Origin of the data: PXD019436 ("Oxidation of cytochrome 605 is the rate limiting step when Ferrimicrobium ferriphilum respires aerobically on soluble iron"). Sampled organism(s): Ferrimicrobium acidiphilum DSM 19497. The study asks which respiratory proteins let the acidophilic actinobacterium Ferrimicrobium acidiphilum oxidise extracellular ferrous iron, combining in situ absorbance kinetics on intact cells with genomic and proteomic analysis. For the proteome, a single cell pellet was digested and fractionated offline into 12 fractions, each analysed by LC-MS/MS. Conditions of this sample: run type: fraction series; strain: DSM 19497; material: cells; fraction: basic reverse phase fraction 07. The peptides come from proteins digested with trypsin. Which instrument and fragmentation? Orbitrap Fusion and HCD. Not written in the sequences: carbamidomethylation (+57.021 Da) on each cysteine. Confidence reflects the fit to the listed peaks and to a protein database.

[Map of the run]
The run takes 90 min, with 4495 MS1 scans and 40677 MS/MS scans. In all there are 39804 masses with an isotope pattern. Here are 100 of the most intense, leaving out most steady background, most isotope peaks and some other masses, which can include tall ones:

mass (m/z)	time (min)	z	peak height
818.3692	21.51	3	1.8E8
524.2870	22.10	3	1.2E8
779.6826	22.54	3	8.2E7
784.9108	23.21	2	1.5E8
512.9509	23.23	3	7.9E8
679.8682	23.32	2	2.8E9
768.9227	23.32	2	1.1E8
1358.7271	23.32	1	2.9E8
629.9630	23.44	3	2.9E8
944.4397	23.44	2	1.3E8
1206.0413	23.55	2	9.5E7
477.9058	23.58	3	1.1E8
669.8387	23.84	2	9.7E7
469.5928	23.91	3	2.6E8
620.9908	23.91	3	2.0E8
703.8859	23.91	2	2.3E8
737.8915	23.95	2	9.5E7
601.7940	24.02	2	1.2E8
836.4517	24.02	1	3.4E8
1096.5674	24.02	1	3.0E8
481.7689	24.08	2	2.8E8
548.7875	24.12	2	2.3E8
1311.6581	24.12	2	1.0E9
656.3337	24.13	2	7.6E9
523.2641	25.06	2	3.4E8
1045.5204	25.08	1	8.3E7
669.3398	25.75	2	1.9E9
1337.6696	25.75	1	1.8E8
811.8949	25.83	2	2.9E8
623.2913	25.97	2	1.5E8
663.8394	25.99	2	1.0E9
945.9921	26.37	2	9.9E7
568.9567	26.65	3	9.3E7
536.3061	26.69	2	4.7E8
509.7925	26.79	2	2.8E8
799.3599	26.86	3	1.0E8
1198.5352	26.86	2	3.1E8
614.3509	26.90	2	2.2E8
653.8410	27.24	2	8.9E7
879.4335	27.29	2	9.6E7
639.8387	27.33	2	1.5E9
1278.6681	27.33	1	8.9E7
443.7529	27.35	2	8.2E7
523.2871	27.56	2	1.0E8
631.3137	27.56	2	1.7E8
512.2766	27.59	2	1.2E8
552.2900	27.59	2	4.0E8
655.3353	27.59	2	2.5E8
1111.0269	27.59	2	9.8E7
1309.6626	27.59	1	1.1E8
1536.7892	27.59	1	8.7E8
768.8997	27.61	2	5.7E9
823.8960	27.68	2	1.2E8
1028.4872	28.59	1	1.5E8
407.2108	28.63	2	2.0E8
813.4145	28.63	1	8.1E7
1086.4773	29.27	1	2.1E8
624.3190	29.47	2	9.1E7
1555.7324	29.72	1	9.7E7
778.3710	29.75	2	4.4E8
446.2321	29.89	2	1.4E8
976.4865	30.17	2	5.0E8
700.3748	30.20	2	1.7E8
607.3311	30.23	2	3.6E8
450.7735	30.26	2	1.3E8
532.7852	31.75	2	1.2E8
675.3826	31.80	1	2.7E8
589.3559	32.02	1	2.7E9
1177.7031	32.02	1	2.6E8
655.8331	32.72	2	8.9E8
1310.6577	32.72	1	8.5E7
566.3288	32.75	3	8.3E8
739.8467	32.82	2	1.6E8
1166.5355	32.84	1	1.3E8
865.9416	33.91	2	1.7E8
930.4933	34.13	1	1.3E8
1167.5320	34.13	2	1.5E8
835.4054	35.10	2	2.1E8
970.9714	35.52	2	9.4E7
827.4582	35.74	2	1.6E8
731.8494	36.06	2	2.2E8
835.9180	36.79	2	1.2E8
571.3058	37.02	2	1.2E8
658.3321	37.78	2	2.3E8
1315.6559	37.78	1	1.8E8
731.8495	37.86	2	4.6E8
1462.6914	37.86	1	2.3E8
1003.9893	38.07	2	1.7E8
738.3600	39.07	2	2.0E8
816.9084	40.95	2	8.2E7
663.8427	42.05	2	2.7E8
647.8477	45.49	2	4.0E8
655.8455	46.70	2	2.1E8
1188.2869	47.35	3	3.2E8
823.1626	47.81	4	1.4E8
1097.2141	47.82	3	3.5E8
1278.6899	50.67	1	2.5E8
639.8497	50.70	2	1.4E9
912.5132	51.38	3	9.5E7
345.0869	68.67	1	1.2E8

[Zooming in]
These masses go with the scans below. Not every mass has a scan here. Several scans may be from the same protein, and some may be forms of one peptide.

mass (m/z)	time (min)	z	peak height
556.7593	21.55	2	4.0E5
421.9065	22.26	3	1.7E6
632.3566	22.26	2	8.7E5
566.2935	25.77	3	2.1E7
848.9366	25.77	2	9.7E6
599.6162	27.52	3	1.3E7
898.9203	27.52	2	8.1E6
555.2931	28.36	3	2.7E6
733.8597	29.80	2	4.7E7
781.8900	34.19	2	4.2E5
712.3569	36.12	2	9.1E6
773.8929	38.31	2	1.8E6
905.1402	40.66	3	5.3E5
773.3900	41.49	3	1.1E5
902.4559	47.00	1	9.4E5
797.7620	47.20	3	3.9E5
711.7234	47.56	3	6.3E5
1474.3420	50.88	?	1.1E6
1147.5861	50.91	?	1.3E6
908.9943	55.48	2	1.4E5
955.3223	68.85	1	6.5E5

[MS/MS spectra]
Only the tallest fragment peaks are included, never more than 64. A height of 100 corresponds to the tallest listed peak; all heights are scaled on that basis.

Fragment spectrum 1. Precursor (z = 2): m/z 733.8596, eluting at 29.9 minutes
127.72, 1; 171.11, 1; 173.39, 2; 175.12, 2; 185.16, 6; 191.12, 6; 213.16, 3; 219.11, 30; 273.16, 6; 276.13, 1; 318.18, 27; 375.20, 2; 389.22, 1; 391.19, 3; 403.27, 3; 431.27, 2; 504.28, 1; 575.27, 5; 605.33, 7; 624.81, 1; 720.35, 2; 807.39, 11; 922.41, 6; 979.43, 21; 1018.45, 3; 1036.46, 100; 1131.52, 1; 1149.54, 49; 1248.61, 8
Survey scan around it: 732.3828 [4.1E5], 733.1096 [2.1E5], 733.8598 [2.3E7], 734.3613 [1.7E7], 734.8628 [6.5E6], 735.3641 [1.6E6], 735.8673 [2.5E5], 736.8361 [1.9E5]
Interpretation: FAVIGGDSDTISER
Match probability: 0.99
Identified fragments: 1036.46 y10+, 1149.54 y11+, 219.11 b2+, 318.18 b3+, 979.43 y9+, 807.39 y7+, 1248.61 y12+, 605.33 y5+, 191.12 a2+, 185.16 internal-VI-CO, 922.41 y8+, 575.27 y11++, 403.27 a4+, 391.19 y3+, 213.16 internal-VI, 1018.45 y10-H2O+, 720.35 y6+, 175.12 y1+, 431.27 b4+, 624.81 y12++, 504.28 y4+, 171.11 internal-AV, 1131.52 y11-H2O+

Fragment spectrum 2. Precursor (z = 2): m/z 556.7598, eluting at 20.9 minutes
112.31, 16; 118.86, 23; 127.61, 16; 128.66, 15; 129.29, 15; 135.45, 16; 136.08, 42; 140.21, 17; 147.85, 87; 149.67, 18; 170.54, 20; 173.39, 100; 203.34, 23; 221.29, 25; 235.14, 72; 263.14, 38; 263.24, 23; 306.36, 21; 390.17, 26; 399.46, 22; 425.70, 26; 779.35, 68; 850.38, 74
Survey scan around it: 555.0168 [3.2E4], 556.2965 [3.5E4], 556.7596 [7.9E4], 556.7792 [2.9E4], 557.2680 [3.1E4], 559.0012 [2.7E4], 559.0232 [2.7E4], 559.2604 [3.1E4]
Interpretation: YVAPEQM[Oxidation]MK
Match probability: 0.25
Other candidates: YVAPEQMM[Oxidation]K - 0.20
Same sequence; the site is what is uncertain.
Identified fragments, assuming the first: 850.38 y7+, 235.14 a2+, 779.35 y6+, 136.08 imm(Y), 263.14 b2+, 425.70 y7++, 390.17 y6++

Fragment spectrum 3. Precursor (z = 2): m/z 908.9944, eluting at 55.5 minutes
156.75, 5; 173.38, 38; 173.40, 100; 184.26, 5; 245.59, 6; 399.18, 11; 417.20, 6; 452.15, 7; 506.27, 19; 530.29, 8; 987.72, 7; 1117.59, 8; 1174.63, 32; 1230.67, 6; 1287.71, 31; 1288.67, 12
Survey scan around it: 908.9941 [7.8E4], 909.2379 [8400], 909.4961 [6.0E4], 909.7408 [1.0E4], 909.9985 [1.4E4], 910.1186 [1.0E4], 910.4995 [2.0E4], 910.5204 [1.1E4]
Interpretation: DSLTILGDLAQAISPFR
Match probability: 0.90
Identified fragments: 1174.63 y11+, 1287.71 y12+, 506.27 y4+, 399.18 b4-H2O+, 1117.59 y10+, 530.29 b5+, 417.20 b4+

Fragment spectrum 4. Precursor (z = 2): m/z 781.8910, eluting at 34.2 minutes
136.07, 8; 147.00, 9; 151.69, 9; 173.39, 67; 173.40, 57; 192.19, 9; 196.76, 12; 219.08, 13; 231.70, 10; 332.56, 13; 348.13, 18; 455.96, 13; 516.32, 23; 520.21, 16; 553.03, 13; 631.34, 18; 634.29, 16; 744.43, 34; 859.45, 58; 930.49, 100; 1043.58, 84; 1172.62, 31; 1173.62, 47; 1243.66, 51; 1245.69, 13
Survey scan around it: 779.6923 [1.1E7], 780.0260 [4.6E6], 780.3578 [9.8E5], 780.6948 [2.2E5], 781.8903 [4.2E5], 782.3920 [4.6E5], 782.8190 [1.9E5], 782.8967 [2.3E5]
Interpretation: ATM[Oxidation]AELADLDVIER
Match probability: 0.99
Identified fragments: 930.49 y8+, 1043.58 y9+, 859.45 y7+, 1243.66 y11+, 744.43 y6+, 1172.62 y10+, 516.32 y4+, 348.13 internal-M[Oxidation]AE, 631.34 y5+, 520.21 b5+, 219.08 internal-M[Oxidation]A

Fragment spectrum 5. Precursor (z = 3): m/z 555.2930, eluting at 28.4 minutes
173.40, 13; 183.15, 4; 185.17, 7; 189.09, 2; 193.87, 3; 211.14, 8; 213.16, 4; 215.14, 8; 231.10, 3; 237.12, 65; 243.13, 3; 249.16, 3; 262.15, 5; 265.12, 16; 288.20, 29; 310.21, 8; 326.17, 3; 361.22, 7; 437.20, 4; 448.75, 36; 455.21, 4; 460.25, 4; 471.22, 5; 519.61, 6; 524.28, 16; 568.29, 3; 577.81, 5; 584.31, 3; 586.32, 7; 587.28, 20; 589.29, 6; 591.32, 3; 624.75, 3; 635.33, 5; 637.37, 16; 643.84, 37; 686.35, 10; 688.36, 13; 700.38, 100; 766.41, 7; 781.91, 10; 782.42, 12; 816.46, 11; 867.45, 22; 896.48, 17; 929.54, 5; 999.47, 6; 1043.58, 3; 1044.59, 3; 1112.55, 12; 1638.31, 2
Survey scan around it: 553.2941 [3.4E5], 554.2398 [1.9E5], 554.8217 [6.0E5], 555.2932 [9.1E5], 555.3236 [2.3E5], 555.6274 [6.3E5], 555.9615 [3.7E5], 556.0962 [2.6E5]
Interpretation: TYIDQNLKVEGDLR
Match probability: 0.99
Identified fragments: 700.38 y12++, 237.12 a2+, 643.84 y11++, 288.20 y2+, 265.12 b2+, 688.36 y6+, 782.42 y13++ isotope, 816.46 y7+, 781.91 y13++, 586.32 y10++, 589.29 y5+, 577.81 y10-NH3++, 635.33 y11-NH3++, 929.54 y8+, 471.22 internal-IDQN, 460.25 y4+, 1044.59 y9+ isotope, 1043.58 y9+

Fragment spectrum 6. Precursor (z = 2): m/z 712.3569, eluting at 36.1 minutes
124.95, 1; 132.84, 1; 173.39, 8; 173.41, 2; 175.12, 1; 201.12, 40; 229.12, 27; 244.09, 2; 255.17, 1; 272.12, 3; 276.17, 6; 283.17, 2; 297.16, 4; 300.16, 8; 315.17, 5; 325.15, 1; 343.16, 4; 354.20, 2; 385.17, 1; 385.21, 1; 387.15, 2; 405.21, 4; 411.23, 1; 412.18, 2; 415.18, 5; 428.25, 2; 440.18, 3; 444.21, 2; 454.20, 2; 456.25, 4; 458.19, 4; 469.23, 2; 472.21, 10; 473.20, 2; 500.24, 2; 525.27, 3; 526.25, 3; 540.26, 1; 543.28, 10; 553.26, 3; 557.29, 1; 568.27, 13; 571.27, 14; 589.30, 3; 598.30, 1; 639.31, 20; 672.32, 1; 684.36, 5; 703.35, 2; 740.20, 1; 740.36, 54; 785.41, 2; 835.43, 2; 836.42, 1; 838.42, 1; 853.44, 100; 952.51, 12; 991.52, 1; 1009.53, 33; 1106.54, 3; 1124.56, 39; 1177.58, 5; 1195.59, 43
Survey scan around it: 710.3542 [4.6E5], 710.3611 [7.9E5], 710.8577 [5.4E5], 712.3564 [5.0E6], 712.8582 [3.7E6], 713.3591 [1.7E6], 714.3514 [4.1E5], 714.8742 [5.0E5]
Interpretation: DIAN[Deamidated]GVLTAYETR
Match probability: 0.99
Identified fragments: 853.44 y7+, 740.36 y6+, 1195.59 y11+, 201.12 a2+, 1124.56 y10+, 1009.53 y9+, 229.12 b2+, 639.31 y5+, 571.27 b6+, 568.27 y4+, 952.51 y8+, 543.28 a6+, 472.21 b5+, 300.16 b3+, 276.17 y2+, 1177.58 y11-H2O+, 684.36 b7+, 415.18 b4+, 405.21 y3+, 343.16 internal-AN[Deamidated]GV, 553.26 b6-H2O+, 272.12 internal-N[Deamidated]GV, 589.30 y11-H2O++, 1106.54 y10-H2O+, 244.09 internal-AN[Deamidated]G, 835.43 y7-H2O+, 444.21 a5+, 454.20 b5-H2O+, 703.35 p-H2O++, 785.41 b8+, 598.30 y11++, 836.42 y7-NH3+, 175.12 y1+, 991.52 y9-H2O+

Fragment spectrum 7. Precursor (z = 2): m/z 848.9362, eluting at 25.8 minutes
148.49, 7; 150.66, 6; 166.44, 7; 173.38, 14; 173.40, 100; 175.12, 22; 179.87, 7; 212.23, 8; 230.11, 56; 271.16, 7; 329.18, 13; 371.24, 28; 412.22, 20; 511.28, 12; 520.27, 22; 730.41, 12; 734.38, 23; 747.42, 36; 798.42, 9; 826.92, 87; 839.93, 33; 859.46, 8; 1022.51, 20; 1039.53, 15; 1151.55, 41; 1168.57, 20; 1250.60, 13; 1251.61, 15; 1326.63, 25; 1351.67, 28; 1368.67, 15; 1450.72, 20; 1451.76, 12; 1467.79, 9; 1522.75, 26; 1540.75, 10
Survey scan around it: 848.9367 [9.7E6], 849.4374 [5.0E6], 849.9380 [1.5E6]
Interpretation: TQVTVEYEGYRPVR
Match probability: 0.99
Identified fragments: 230.11 b2+, 1151.55 y9-NH3+, 747.42 y6+, 839.93 p-H2O++, 371.24 y3+, 1351.67 y11-NH3+, 1522.75 b13+, 1326.63 b11+, 734.38 y12++, 520.27 y8++, 175.12 y1+, 412.22 b4-H2O+, 1450.72 y12-NH3+, 1168.57 y9+, 1022.51 y8-NH3+, 1039.53 y8+, 329.18 b3+, 511.28 b5-H2O+

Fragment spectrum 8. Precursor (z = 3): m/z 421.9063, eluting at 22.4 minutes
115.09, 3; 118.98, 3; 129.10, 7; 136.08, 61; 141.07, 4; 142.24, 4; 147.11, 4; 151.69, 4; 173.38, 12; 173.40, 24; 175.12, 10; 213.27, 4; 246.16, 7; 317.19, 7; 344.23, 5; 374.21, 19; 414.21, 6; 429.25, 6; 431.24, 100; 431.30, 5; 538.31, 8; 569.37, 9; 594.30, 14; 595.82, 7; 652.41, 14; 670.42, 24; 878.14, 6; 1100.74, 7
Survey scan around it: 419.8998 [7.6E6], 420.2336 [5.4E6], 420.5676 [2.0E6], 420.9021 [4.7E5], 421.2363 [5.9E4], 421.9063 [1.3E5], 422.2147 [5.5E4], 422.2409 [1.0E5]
Interpretation: KIIVDTYGGAAR
Match probability: 0.99
Identified fragments: 431.24 y5+, 136.08 imm(Y), 670.42 b6+, 374.21 y4+, 652.41 b6-H2O+, 594.30 y6+, 175.12 y1+, 246.16 y2+, 317.19 y3+, 414.21 y5-NH3+

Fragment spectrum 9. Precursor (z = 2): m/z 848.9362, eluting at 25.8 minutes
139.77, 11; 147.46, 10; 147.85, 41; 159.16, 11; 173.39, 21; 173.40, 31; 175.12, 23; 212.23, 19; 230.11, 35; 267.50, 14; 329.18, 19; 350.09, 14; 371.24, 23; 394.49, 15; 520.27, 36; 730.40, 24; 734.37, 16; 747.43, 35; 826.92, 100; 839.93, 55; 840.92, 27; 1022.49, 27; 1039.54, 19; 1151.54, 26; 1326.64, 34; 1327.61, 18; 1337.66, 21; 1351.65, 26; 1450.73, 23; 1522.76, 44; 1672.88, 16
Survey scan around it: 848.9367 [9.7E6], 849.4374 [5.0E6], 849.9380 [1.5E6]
The same precursor as scan 7 and at about the same time. Recurring here: scan 7's b11+, b13+, y1+, y3+, y6+, y8+, y8++ and y12++.
Interpretation: TQVTVEYEGYRPVR
Match probability: 0.90
Identified fragments: 839.93 p-H2O++, 1522.76 b13+, 520.27 y8++, 230.11 b2+, 747.43 y6+, 1326.64 b11+, 1022.49 y8-NH3+, 1151.54 y9-NH3+, 1351.65 y11-NH3+, 730.40 y6-NH3+, 1450.73 y12-NH3+, 371.24 y3+, 175.12 y1+, 329.18 b3+, 1039.54 y8+, 734.37 y12++

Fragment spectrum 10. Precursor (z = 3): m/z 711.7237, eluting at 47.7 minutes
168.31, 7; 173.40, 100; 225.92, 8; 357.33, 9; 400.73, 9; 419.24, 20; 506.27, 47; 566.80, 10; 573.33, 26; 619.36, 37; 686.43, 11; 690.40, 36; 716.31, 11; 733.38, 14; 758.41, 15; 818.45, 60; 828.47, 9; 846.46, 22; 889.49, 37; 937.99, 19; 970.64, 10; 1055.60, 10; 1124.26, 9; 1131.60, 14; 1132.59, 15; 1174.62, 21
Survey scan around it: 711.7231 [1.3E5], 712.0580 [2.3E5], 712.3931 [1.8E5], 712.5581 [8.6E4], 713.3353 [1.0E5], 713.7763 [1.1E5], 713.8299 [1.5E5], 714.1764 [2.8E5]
Relative to scan 3, this peptide measures about 316.18 Da heavier. Shared peaks include that scan's y4+ and y11+. Shifted by that mass: that scan's b4+ to 733.38 (b7+ here), b5+ to 846.46 (b8+ here).
Interpretation: TSKDSLTILGDLAQAISPFR
Match probability: 0.99
Identified fragments: 818.45 y7+, 506.27 y4+, 619.36 y5+, 889.49 y8+, 690.40 y6+, 846.46 b8+, 1174.62 y11+, 419.24 y3+, 733.38 b7+, 1131.60 b11+, 400.73 y7-H2O++

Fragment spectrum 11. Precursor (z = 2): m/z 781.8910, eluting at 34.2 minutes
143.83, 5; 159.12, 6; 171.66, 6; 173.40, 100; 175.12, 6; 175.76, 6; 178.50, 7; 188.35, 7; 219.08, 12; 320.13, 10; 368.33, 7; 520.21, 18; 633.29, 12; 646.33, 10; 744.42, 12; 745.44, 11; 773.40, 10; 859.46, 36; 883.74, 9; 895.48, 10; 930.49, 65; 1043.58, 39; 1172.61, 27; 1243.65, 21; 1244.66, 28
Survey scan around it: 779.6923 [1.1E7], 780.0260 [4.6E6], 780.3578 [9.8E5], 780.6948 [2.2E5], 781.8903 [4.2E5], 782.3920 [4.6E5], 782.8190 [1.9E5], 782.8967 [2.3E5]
The same precursor as scan 4 and at about the same time. The peaks in common include scan 4's b5+, y6+, y7+, y8+, y9+, y10+ and y11+.
Interpretation: ATM[Oxidation]AELADLDVIER
Match probability: 0.99
Identified fragments: 930.49 y8+, 1043.58 y9+, 859.46 y7+, 1244.66 y11+ isotope, 1172.61 y10+, 1243.65 y11+, 520.21 b5+, 744.42 y6+, 633.29 b6+, 219.08 internal-M[Oxidation]A, 320.13 b3+, 175.12 y1+

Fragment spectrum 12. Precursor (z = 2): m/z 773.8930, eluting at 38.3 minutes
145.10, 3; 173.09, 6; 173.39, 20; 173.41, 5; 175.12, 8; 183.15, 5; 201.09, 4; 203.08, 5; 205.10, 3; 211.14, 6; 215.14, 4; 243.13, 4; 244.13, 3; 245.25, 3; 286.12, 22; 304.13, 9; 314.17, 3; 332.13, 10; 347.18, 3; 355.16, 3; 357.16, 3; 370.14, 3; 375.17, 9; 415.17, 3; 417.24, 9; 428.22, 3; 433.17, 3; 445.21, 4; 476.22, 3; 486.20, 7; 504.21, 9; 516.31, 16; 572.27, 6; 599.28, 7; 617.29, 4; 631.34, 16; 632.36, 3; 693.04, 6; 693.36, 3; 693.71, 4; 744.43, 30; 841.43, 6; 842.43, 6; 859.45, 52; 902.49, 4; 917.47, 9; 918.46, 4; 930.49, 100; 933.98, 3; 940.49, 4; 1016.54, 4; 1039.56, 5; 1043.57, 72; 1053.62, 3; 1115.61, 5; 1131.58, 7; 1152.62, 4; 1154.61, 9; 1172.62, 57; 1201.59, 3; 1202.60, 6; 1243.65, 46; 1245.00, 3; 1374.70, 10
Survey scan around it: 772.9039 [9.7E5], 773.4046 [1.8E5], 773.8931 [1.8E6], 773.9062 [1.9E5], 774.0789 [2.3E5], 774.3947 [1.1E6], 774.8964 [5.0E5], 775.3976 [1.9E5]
Compared with scan 4, this peptide measures about 16.00 Da lighter. The peaks in common include scan 4's y4+, y5+, y6+, y7+, y8+, y9+, y10+ and y11+. Moved by the same mass: that scan's b5+ to 504.21.
Interpretation: ATMAELADLDVIER
Match probability: 0.99
Identified fragments: 930.49 y8+, 1043.57 y9+, 1172.62 y10+, 859.45 y7+, 1243.65 y11+, 744.43 y6+, 286.12 b3-H2O+, 516.31 y4+, 631.34 y5+, 1374.70 y12+, 332.13 internal-MAE, 504.21 b5+, 1154.61 y10-H2O+, 375.17 b4+, 417.24 y3+, 304.13 b3+, 175.12 y1+, 599.28 b6-H2O+, 486.20 b5-H2O+, 173.09 b2+, 842.43 y7-NH3+, 841.43 y7-H2O+, 203.08 internal-MA, 215.14 internal-EL-CO, 445.21 internal-MAEL, 201.09 internal-AE, 243.13 internal-EL, 433.17 internal-TMAE, 145.10 a2+, 314.17 internal-AEL, 476.22 a5+, 357.16 b4-H2O+, 347.18 a4+

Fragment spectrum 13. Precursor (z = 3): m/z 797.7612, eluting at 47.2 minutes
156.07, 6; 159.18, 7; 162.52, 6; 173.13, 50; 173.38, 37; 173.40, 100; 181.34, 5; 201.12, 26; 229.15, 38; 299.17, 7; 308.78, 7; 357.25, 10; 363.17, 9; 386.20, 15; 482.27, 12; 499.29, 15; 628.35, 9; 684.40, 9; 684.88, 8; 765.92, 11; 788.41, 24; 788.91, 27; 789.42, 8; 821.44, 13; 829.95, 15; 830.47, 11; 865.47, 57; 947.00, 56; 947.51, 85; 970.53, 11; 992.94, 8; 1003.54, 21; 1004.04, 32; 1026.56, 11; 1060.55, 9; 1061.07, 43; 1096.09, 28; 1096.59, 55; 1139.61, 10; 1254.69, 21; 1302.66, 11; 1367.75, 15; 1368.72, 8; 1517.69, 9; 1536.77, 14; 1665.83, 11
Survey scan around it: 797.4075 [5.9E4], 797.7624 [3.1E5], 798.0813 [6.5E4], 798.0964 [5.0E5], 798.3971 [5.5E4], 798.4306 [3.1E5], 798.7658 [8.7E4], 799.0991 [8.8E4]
Interpretation: SLANLYAQYLGQVFTHEVKPL
Match probability: 0.99
Identified fragments: 947.51 y16++ isotope, 865.47 y15++, 947.00 y16++, 1096.59 y19++ isotope, 173.13 a2+, 229.15 y2+, 1004.04 y17++ isotope, 1096.09 y19++, 201.12 b2+, 1003.54 y17++, 1254.69 y11+, 386.20 b4+, 829.95 y14++, 499.29 b5+, 1367.75 y12+, 821.44 y14-NH3++, 482.27 b5-NH3+, 765.92 y13++, 970.53 y8+, 357.25 y3+, 1060.55 y18++, 684.40 y12++, 363.17 internal-YAQ

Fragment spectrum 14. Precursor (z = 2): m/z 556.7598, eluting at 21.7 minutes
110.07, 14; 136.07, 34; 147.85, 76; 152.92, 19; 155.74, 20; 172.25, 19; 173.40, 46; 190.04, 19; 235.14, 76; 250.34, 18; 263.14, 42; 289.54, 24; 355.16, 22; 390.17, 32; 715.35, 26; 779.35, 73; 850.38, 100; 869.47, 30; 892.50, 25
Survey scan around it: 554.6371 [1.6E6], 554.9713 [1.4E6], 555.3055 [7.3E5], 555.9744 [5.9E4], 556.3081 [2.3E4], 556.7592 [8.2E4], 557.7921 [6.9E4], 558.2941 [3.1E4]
Interpretation: YVAPEQM[Oxidation]MK
Match probability: 0.30
Other candidates: YVAPEQMM[Oxidation]K - 0.25
Same sequence; the site is what is uncertain.
Identified fragments, assuming the first: 850.38 y7+, 235.14 a2+, 779.35 y6+, 263.14 b2+, 136.07 imm(Y), 390.17 y6++, 355.16 internal-PEQ

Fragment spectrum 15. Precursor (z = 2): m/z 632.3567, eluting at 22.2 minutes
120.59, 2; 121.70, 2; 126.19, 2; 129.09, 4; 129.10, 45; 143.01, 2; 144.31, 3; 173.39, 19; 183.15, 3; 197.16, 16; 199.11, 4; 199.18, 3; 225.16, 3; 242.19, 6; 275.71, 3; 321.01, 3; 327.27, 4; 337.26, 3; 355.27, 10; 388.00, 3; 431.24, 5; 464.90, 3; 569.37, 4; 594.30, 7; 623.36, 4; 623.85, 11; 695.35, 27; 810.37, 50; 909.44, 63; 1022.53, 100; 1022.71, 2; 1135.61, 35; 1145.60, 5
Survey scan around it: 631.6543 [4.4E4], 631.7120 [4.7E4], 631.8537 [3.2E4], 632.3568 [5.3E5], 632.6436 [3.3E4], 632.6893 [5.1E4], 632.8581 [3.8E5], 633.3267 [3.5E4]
Interpretation: KIIVDTYGGAAR
Match probability: 0.99
Identified fragments: 1022.53 y10+, 909.44 y9+, 810.37 y8+, 1135.61 y11+, 695.35 y7+, 623.85 p-NH3++, 355.27 b3+, 594.30 y6+, 242.19 b2+, 431.24 y5+, 327.27 a3+, 569.37 b5+, 337.26 b3-H2O+, 225.16 b2-NH3+

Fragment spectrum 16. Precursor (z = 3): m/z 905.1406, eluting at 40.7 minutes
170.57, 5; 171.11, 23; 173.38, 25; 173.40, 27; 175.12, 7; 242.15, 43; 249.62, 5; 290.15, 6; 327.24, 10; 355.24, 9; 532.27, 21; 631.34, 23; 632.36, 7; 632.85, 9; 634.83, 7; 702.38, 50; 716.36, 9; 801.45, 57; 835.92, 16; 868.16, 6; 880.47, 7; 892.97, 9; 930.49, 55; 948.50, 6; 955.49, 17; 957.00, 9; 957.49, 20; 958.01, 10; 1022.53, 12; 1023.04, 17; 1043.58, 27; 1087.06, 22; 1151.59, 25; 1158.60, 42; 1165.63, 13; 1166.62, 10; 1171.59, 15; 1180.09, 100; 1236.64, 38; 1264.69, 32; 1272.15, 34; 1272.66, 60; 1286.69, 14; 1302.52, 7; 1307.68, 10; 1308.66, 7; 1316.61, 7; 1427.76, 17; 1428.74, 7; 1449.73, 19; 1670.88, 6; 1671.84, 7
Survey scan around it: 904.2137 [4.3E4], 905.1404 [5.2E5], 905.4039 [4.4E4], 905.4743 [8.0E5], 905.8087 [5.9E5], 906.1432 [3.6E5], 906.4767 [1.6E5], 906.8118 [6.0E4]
Interpretation: VAALGEEERPLVYQDLEVAVLEDR
Match probability: 0.99
Identified fragments: 1180.09 y20++, 1272.66 y22++ isotope, 801.45 y7+, 930.49 y8+, 702.38 y6+, 242.15 b3+, 1158.60 y10+, 1236.64 y21++, 1272.15 y22++, 1264.69 b12+, 1043.58 y9+, 1151.59 y19++, 171.11 b2+, 631.34 y5+, 1087.06 y18++, 532.27 y4+, 1449.73 y12+, 1427.76 b13+, 955.49 b9+, 835.92 b15++, 1171.59 y20-NH3++, 1165.63 b11+, 1022.53 y17++, 327.24 a4+, 1307.68 y23++, 958.01 y16++, 355.24 b4+, 632.85 b12++, 716.36 y12-H2O++, 957.00 b17++, 634.83 y11-H2O++, 175.12 y1+, 290.15 y2+

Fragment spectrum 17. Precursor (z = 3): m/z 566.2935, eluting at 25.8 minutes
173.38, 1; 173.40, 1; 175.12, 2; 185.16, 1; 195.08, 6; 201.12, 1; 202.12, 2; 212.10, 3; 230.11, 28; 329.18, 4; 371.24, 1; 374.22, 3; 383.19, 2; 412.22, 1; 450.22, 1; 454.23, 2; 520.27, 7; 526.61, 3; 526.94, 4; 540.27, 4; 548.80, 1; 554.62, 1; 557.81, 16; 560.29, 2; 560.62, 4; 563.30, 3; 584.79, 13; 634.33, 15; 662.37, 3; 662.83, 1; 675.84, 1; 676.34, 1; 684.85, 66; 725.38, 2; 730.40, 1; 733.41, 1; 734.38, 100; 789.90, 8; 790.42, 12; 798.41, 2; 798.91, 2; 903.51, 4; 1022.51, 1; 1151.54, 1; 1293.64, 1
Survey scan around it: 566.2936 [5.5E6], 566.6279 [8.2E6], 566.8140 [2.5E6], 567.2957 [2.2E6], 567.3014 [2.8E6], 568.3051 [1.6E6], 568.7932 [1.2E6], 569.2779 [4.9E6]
Same neutral mass as scan 7, at another charge and at about the same time. Shared peaks include scan 7's b2+, b3+, y1+, y3+, y8++ and y12++.
Interpretation: TQVTVEYEGYRPVR
Match probability: 0.99
Identified fragments: 734.38 y12++, 684.85 y11++, 230.11 b2+, 634.33 y10++, 584.79 y9++, 789.90 y13-NH3++, 520.27 y8++, 329.18 b3+, 560.62 p-NH3+++, 374.22 y6++, 212.10 b2-H2O+, 725.38 y12-H2O++, 798.91 y13++ isotope, 202.12 a2+, 798.41 y13++, 560.29 p-H2O+++, 175.12 y1+, 371.24 y3+, 1022.51 y8-NH3+, 730.40 y6-NH3+, 1151.54 y9-NH3+, 676.34 y11-NH3++, 201.12 internal-VT, 675.84 y11-H2O++, 412.22 b4-H2O+

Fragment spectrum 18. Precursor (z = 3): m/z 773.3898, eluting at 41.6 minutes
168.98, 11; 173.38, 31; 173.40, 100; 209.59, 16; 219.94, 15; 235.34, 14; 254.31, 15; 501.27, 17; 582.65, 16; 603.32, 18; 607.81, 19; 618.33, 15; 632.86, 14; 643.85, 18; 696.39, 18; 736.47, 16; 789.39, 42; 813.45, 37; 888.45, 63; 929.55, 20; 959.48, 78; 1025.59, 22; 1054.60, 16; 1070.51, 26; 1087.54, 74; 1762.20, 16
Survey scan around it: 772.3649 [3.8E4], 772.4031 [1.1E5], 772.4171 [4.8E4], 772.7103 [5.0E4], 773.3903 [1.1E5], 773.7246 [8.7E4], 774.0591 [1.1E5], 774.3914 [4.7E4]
Interpretation: TLEM[Oxidation]ANIVETIQADQDELIR
Match probability: 0.60
Identified fragments: 959.48 y8+, 1087.54 y9+, 888.45 b8+, 789.39 b7+, 1070.51 y9-NH3+

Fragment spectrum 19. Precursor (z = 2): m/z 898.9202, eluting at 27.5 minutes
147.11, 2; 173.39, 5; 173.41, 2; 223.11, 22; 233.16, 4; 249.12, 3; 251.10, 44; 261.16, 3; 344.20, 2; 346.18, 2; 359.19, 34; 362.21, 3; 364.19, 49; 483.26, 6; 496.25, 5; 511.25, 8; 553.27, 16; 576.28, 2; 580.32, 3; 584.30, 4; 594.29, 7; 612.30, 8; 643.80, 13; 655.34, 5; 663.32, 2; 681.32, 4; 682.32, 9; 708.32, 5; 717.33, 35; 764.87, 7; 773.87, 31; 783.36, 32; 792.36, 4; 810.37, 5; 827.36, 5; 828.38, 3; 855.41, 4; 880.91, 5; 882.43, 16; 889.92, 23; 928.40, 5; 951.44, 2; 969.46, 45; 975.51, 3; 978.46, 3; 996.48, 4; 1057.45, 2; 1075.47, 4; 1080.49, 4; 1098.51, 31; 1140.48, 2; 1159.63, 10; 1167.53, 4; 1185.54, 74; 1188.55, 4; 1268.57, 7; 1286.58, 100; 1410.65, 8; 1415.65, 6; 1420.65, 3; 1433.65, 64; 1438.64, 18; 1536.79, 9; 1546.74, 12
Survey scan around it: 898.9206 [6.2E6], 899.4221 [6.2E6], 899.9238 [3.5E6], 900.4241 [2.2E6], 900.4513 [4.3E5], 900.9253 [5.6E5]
Interpretation: SYLFTSESVTEGHPDK
Match probability: 0.99
Identified fragments: 1286.58 y12+, 1185.54 y11+, 1433.65 y13+, 364.19 b3+, 969.46 y9+, 251.10 b2+, 717.33 y13++, 359.19 y3+, 783.36 y7+, 773.87 y14++, 1098.51 y10+, 889.92 p-H2O++, 223.11 a2+, 1438.64 b13+, 882.43 y8+, 553.27 y5+, 643.80 y12++, 1546.74 y14+, 682.32 y6+, 612.30 b5+, 511.25 b4+, 1410.65 a13+, 764.87 y14-H2O++, 594.29 b5-H2O+, 1268.57 y12-H2O+, 483.26 a4+, 1415.65 y13-H2O+, 496.25 y4+, 810.37 b7-H2O+, 708.32 y13-H2O++, 681.32 b6-H2O+, 996.48 b9-H2O+, 1167.53 y11-H2O+, 233.16 internal-LF-CO, 1080.49 y10-H2O+, 584.30 a5+, 855.41 y15++, 828.38 b7+, 362.21 internal-LFT, 261.16 internal-LF, 1420.65 b13-H2O+, 249.12 internal-FT, 344.20 internal-LFT-H2O, 346.18 b3-H2O+, 147.11 y1+

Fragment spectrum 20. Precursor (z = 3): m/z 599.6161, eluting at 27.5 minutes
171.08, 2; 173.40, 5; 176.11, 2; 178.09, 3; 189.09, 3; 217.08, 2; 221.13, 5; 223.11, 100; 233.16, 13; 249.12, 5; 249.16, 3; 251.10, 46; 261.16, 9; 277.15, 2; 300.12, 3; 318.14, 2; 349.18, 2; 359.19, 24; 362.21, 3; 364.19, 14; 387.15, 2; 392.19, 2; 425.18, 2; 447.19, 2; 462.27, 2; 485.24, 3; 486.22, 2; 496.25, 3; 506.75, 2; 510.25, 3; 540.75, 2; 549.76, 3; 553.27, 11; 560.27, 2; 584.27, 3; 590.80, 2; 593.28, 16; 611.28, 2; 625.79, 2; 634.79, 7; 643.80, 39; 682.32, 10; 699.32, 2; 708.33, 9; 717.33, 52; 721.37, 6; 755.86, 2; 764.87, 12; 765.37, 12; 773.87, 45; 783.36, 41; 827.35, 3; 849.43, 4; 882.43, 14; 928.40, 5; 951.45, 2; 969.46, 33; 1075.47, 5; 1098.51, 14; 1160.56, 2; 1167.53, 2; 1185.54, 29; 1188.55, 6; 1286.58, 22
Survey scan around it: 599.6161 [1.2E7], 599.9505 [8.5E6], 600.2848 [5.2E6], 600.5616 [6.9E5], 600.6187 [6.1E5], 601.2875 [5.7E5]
The same neutral mass as scan 19, at another charge and at about the same time. The peaks in common include that scan's y8+, y9+, y10+, y11+, y12+, y12++, y13++ and y14++.
Interpretation: SYLFTSESVTEGHPDK
Match probability: 0.99
Identified fragments: 223.11 a2+, 717.33 y13++, 251.10 b2+, 773.87 y14++, 783.36 y7+, 643.80 y12++, 969.46 y9+, 1185.54 y11+, 359.19 y3+, 1286.58 y12+, 593.28 y11++, 882.43 y8+, 1098.51 y10+, 364.19 b3+, 233.16 internal-LF-CO, 765.37 y14-H2O++ isotope, 764.87 y14-H2O++, 553.27 y5+, 682.32 y6+, 708.33 y13-H2O++, 261.16 internal-LF, 634.79 y12-H2O++, 221.13 internal-FT-CO, 249.12 internal-FT, 584.27 y11-H2O++, 549.76 y10++, 362.21 internal-LFT, 496.25 y4+, 189.09 internal-TS, 249.16 internal-YL-CO, 485.24 y9++, 217.08 internal-SE, 392.19 y7++, 1167.53 y11-H2O+, 425.18 internal-TEGH, 277.15 internal-YL, 951.45 y9-H2O+, 540.75 y10-H2O++, 171.08 internal-TS-H2O

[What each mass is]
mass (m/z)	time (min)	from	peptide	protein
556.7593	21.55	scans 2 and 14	YVAPEQM[Oxidation]MK (only a guess)	prcA2, if the peptide is right
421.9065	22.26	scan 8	KIIVDTYGGAAR	metK
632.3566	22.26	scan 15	KIIVDTYGGAAR	metK
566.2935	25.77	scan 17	TQVTVEYEGYRPVR	metK
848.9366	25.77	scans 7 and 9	TQVTVEYEGYRPVR	metK
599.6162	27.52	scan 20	SYLFTSESVTEGHPDK	metK
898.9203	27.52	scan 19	SYLFTSESVTEGHPDK	metK
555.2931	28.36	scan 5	TYIDQNLKVEGDLR	rpsM
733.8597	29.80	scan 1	FAVIGGDSDTISER	prcA2
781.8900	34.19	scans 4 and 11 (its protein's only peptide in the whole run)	ATM[Oxidation]AELADLDVIER	hom (rests on one peptide)
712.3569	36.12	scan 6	DIAN[Deamidated]GVLTAYETR	metK
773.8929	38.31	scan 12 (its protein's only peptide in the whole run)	ATMAELADLDVIER	hom (rests on one peptide)
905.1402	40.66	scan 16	VAALGEEERPLVYQDLEVAVLEDR	prcA2
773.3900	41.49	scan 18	TLEM[Oxidation]ANIVETIQADQDELIR (uncertain)	helD, if the peptide is right
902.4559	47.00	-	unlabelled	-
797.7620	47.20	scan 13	SLANLYAQYLGQVFTHEVKPL	prcA2
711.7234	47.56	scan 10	TSKDSLTILGDLAQAISPFR	helD
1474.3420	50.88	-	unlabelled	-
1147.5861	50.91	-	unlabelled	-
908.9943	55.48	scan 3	DSLTILGDLAQAISPFR	helD
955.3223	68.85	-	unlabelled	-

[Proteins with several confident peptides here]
- Scans 1, 13 and 16: 3 peptides of Proteasome subunit alpha 2 (prcA2, A0A0D8FY35). These scans cover residues 98-118, 151-164 and 183-206 of its 228 residues. Scans 2 and 14 may belong here too.
- Scans 3 and 10: 2 peptides of Helicase IV (helD, A0A0D8FYP0). These scans cover residues 530-549 of its 725 residues. Scan 18 may belong here too.
- Scans 6, 7, 8, 9, 15, 17, 19 and 20: 4 peptides of S-adenosylmethionine synthase (metK, A0A0D8FST6). These scans cover residues 3-18, 102-114, 176-189 and 256-267 of its 395 residues.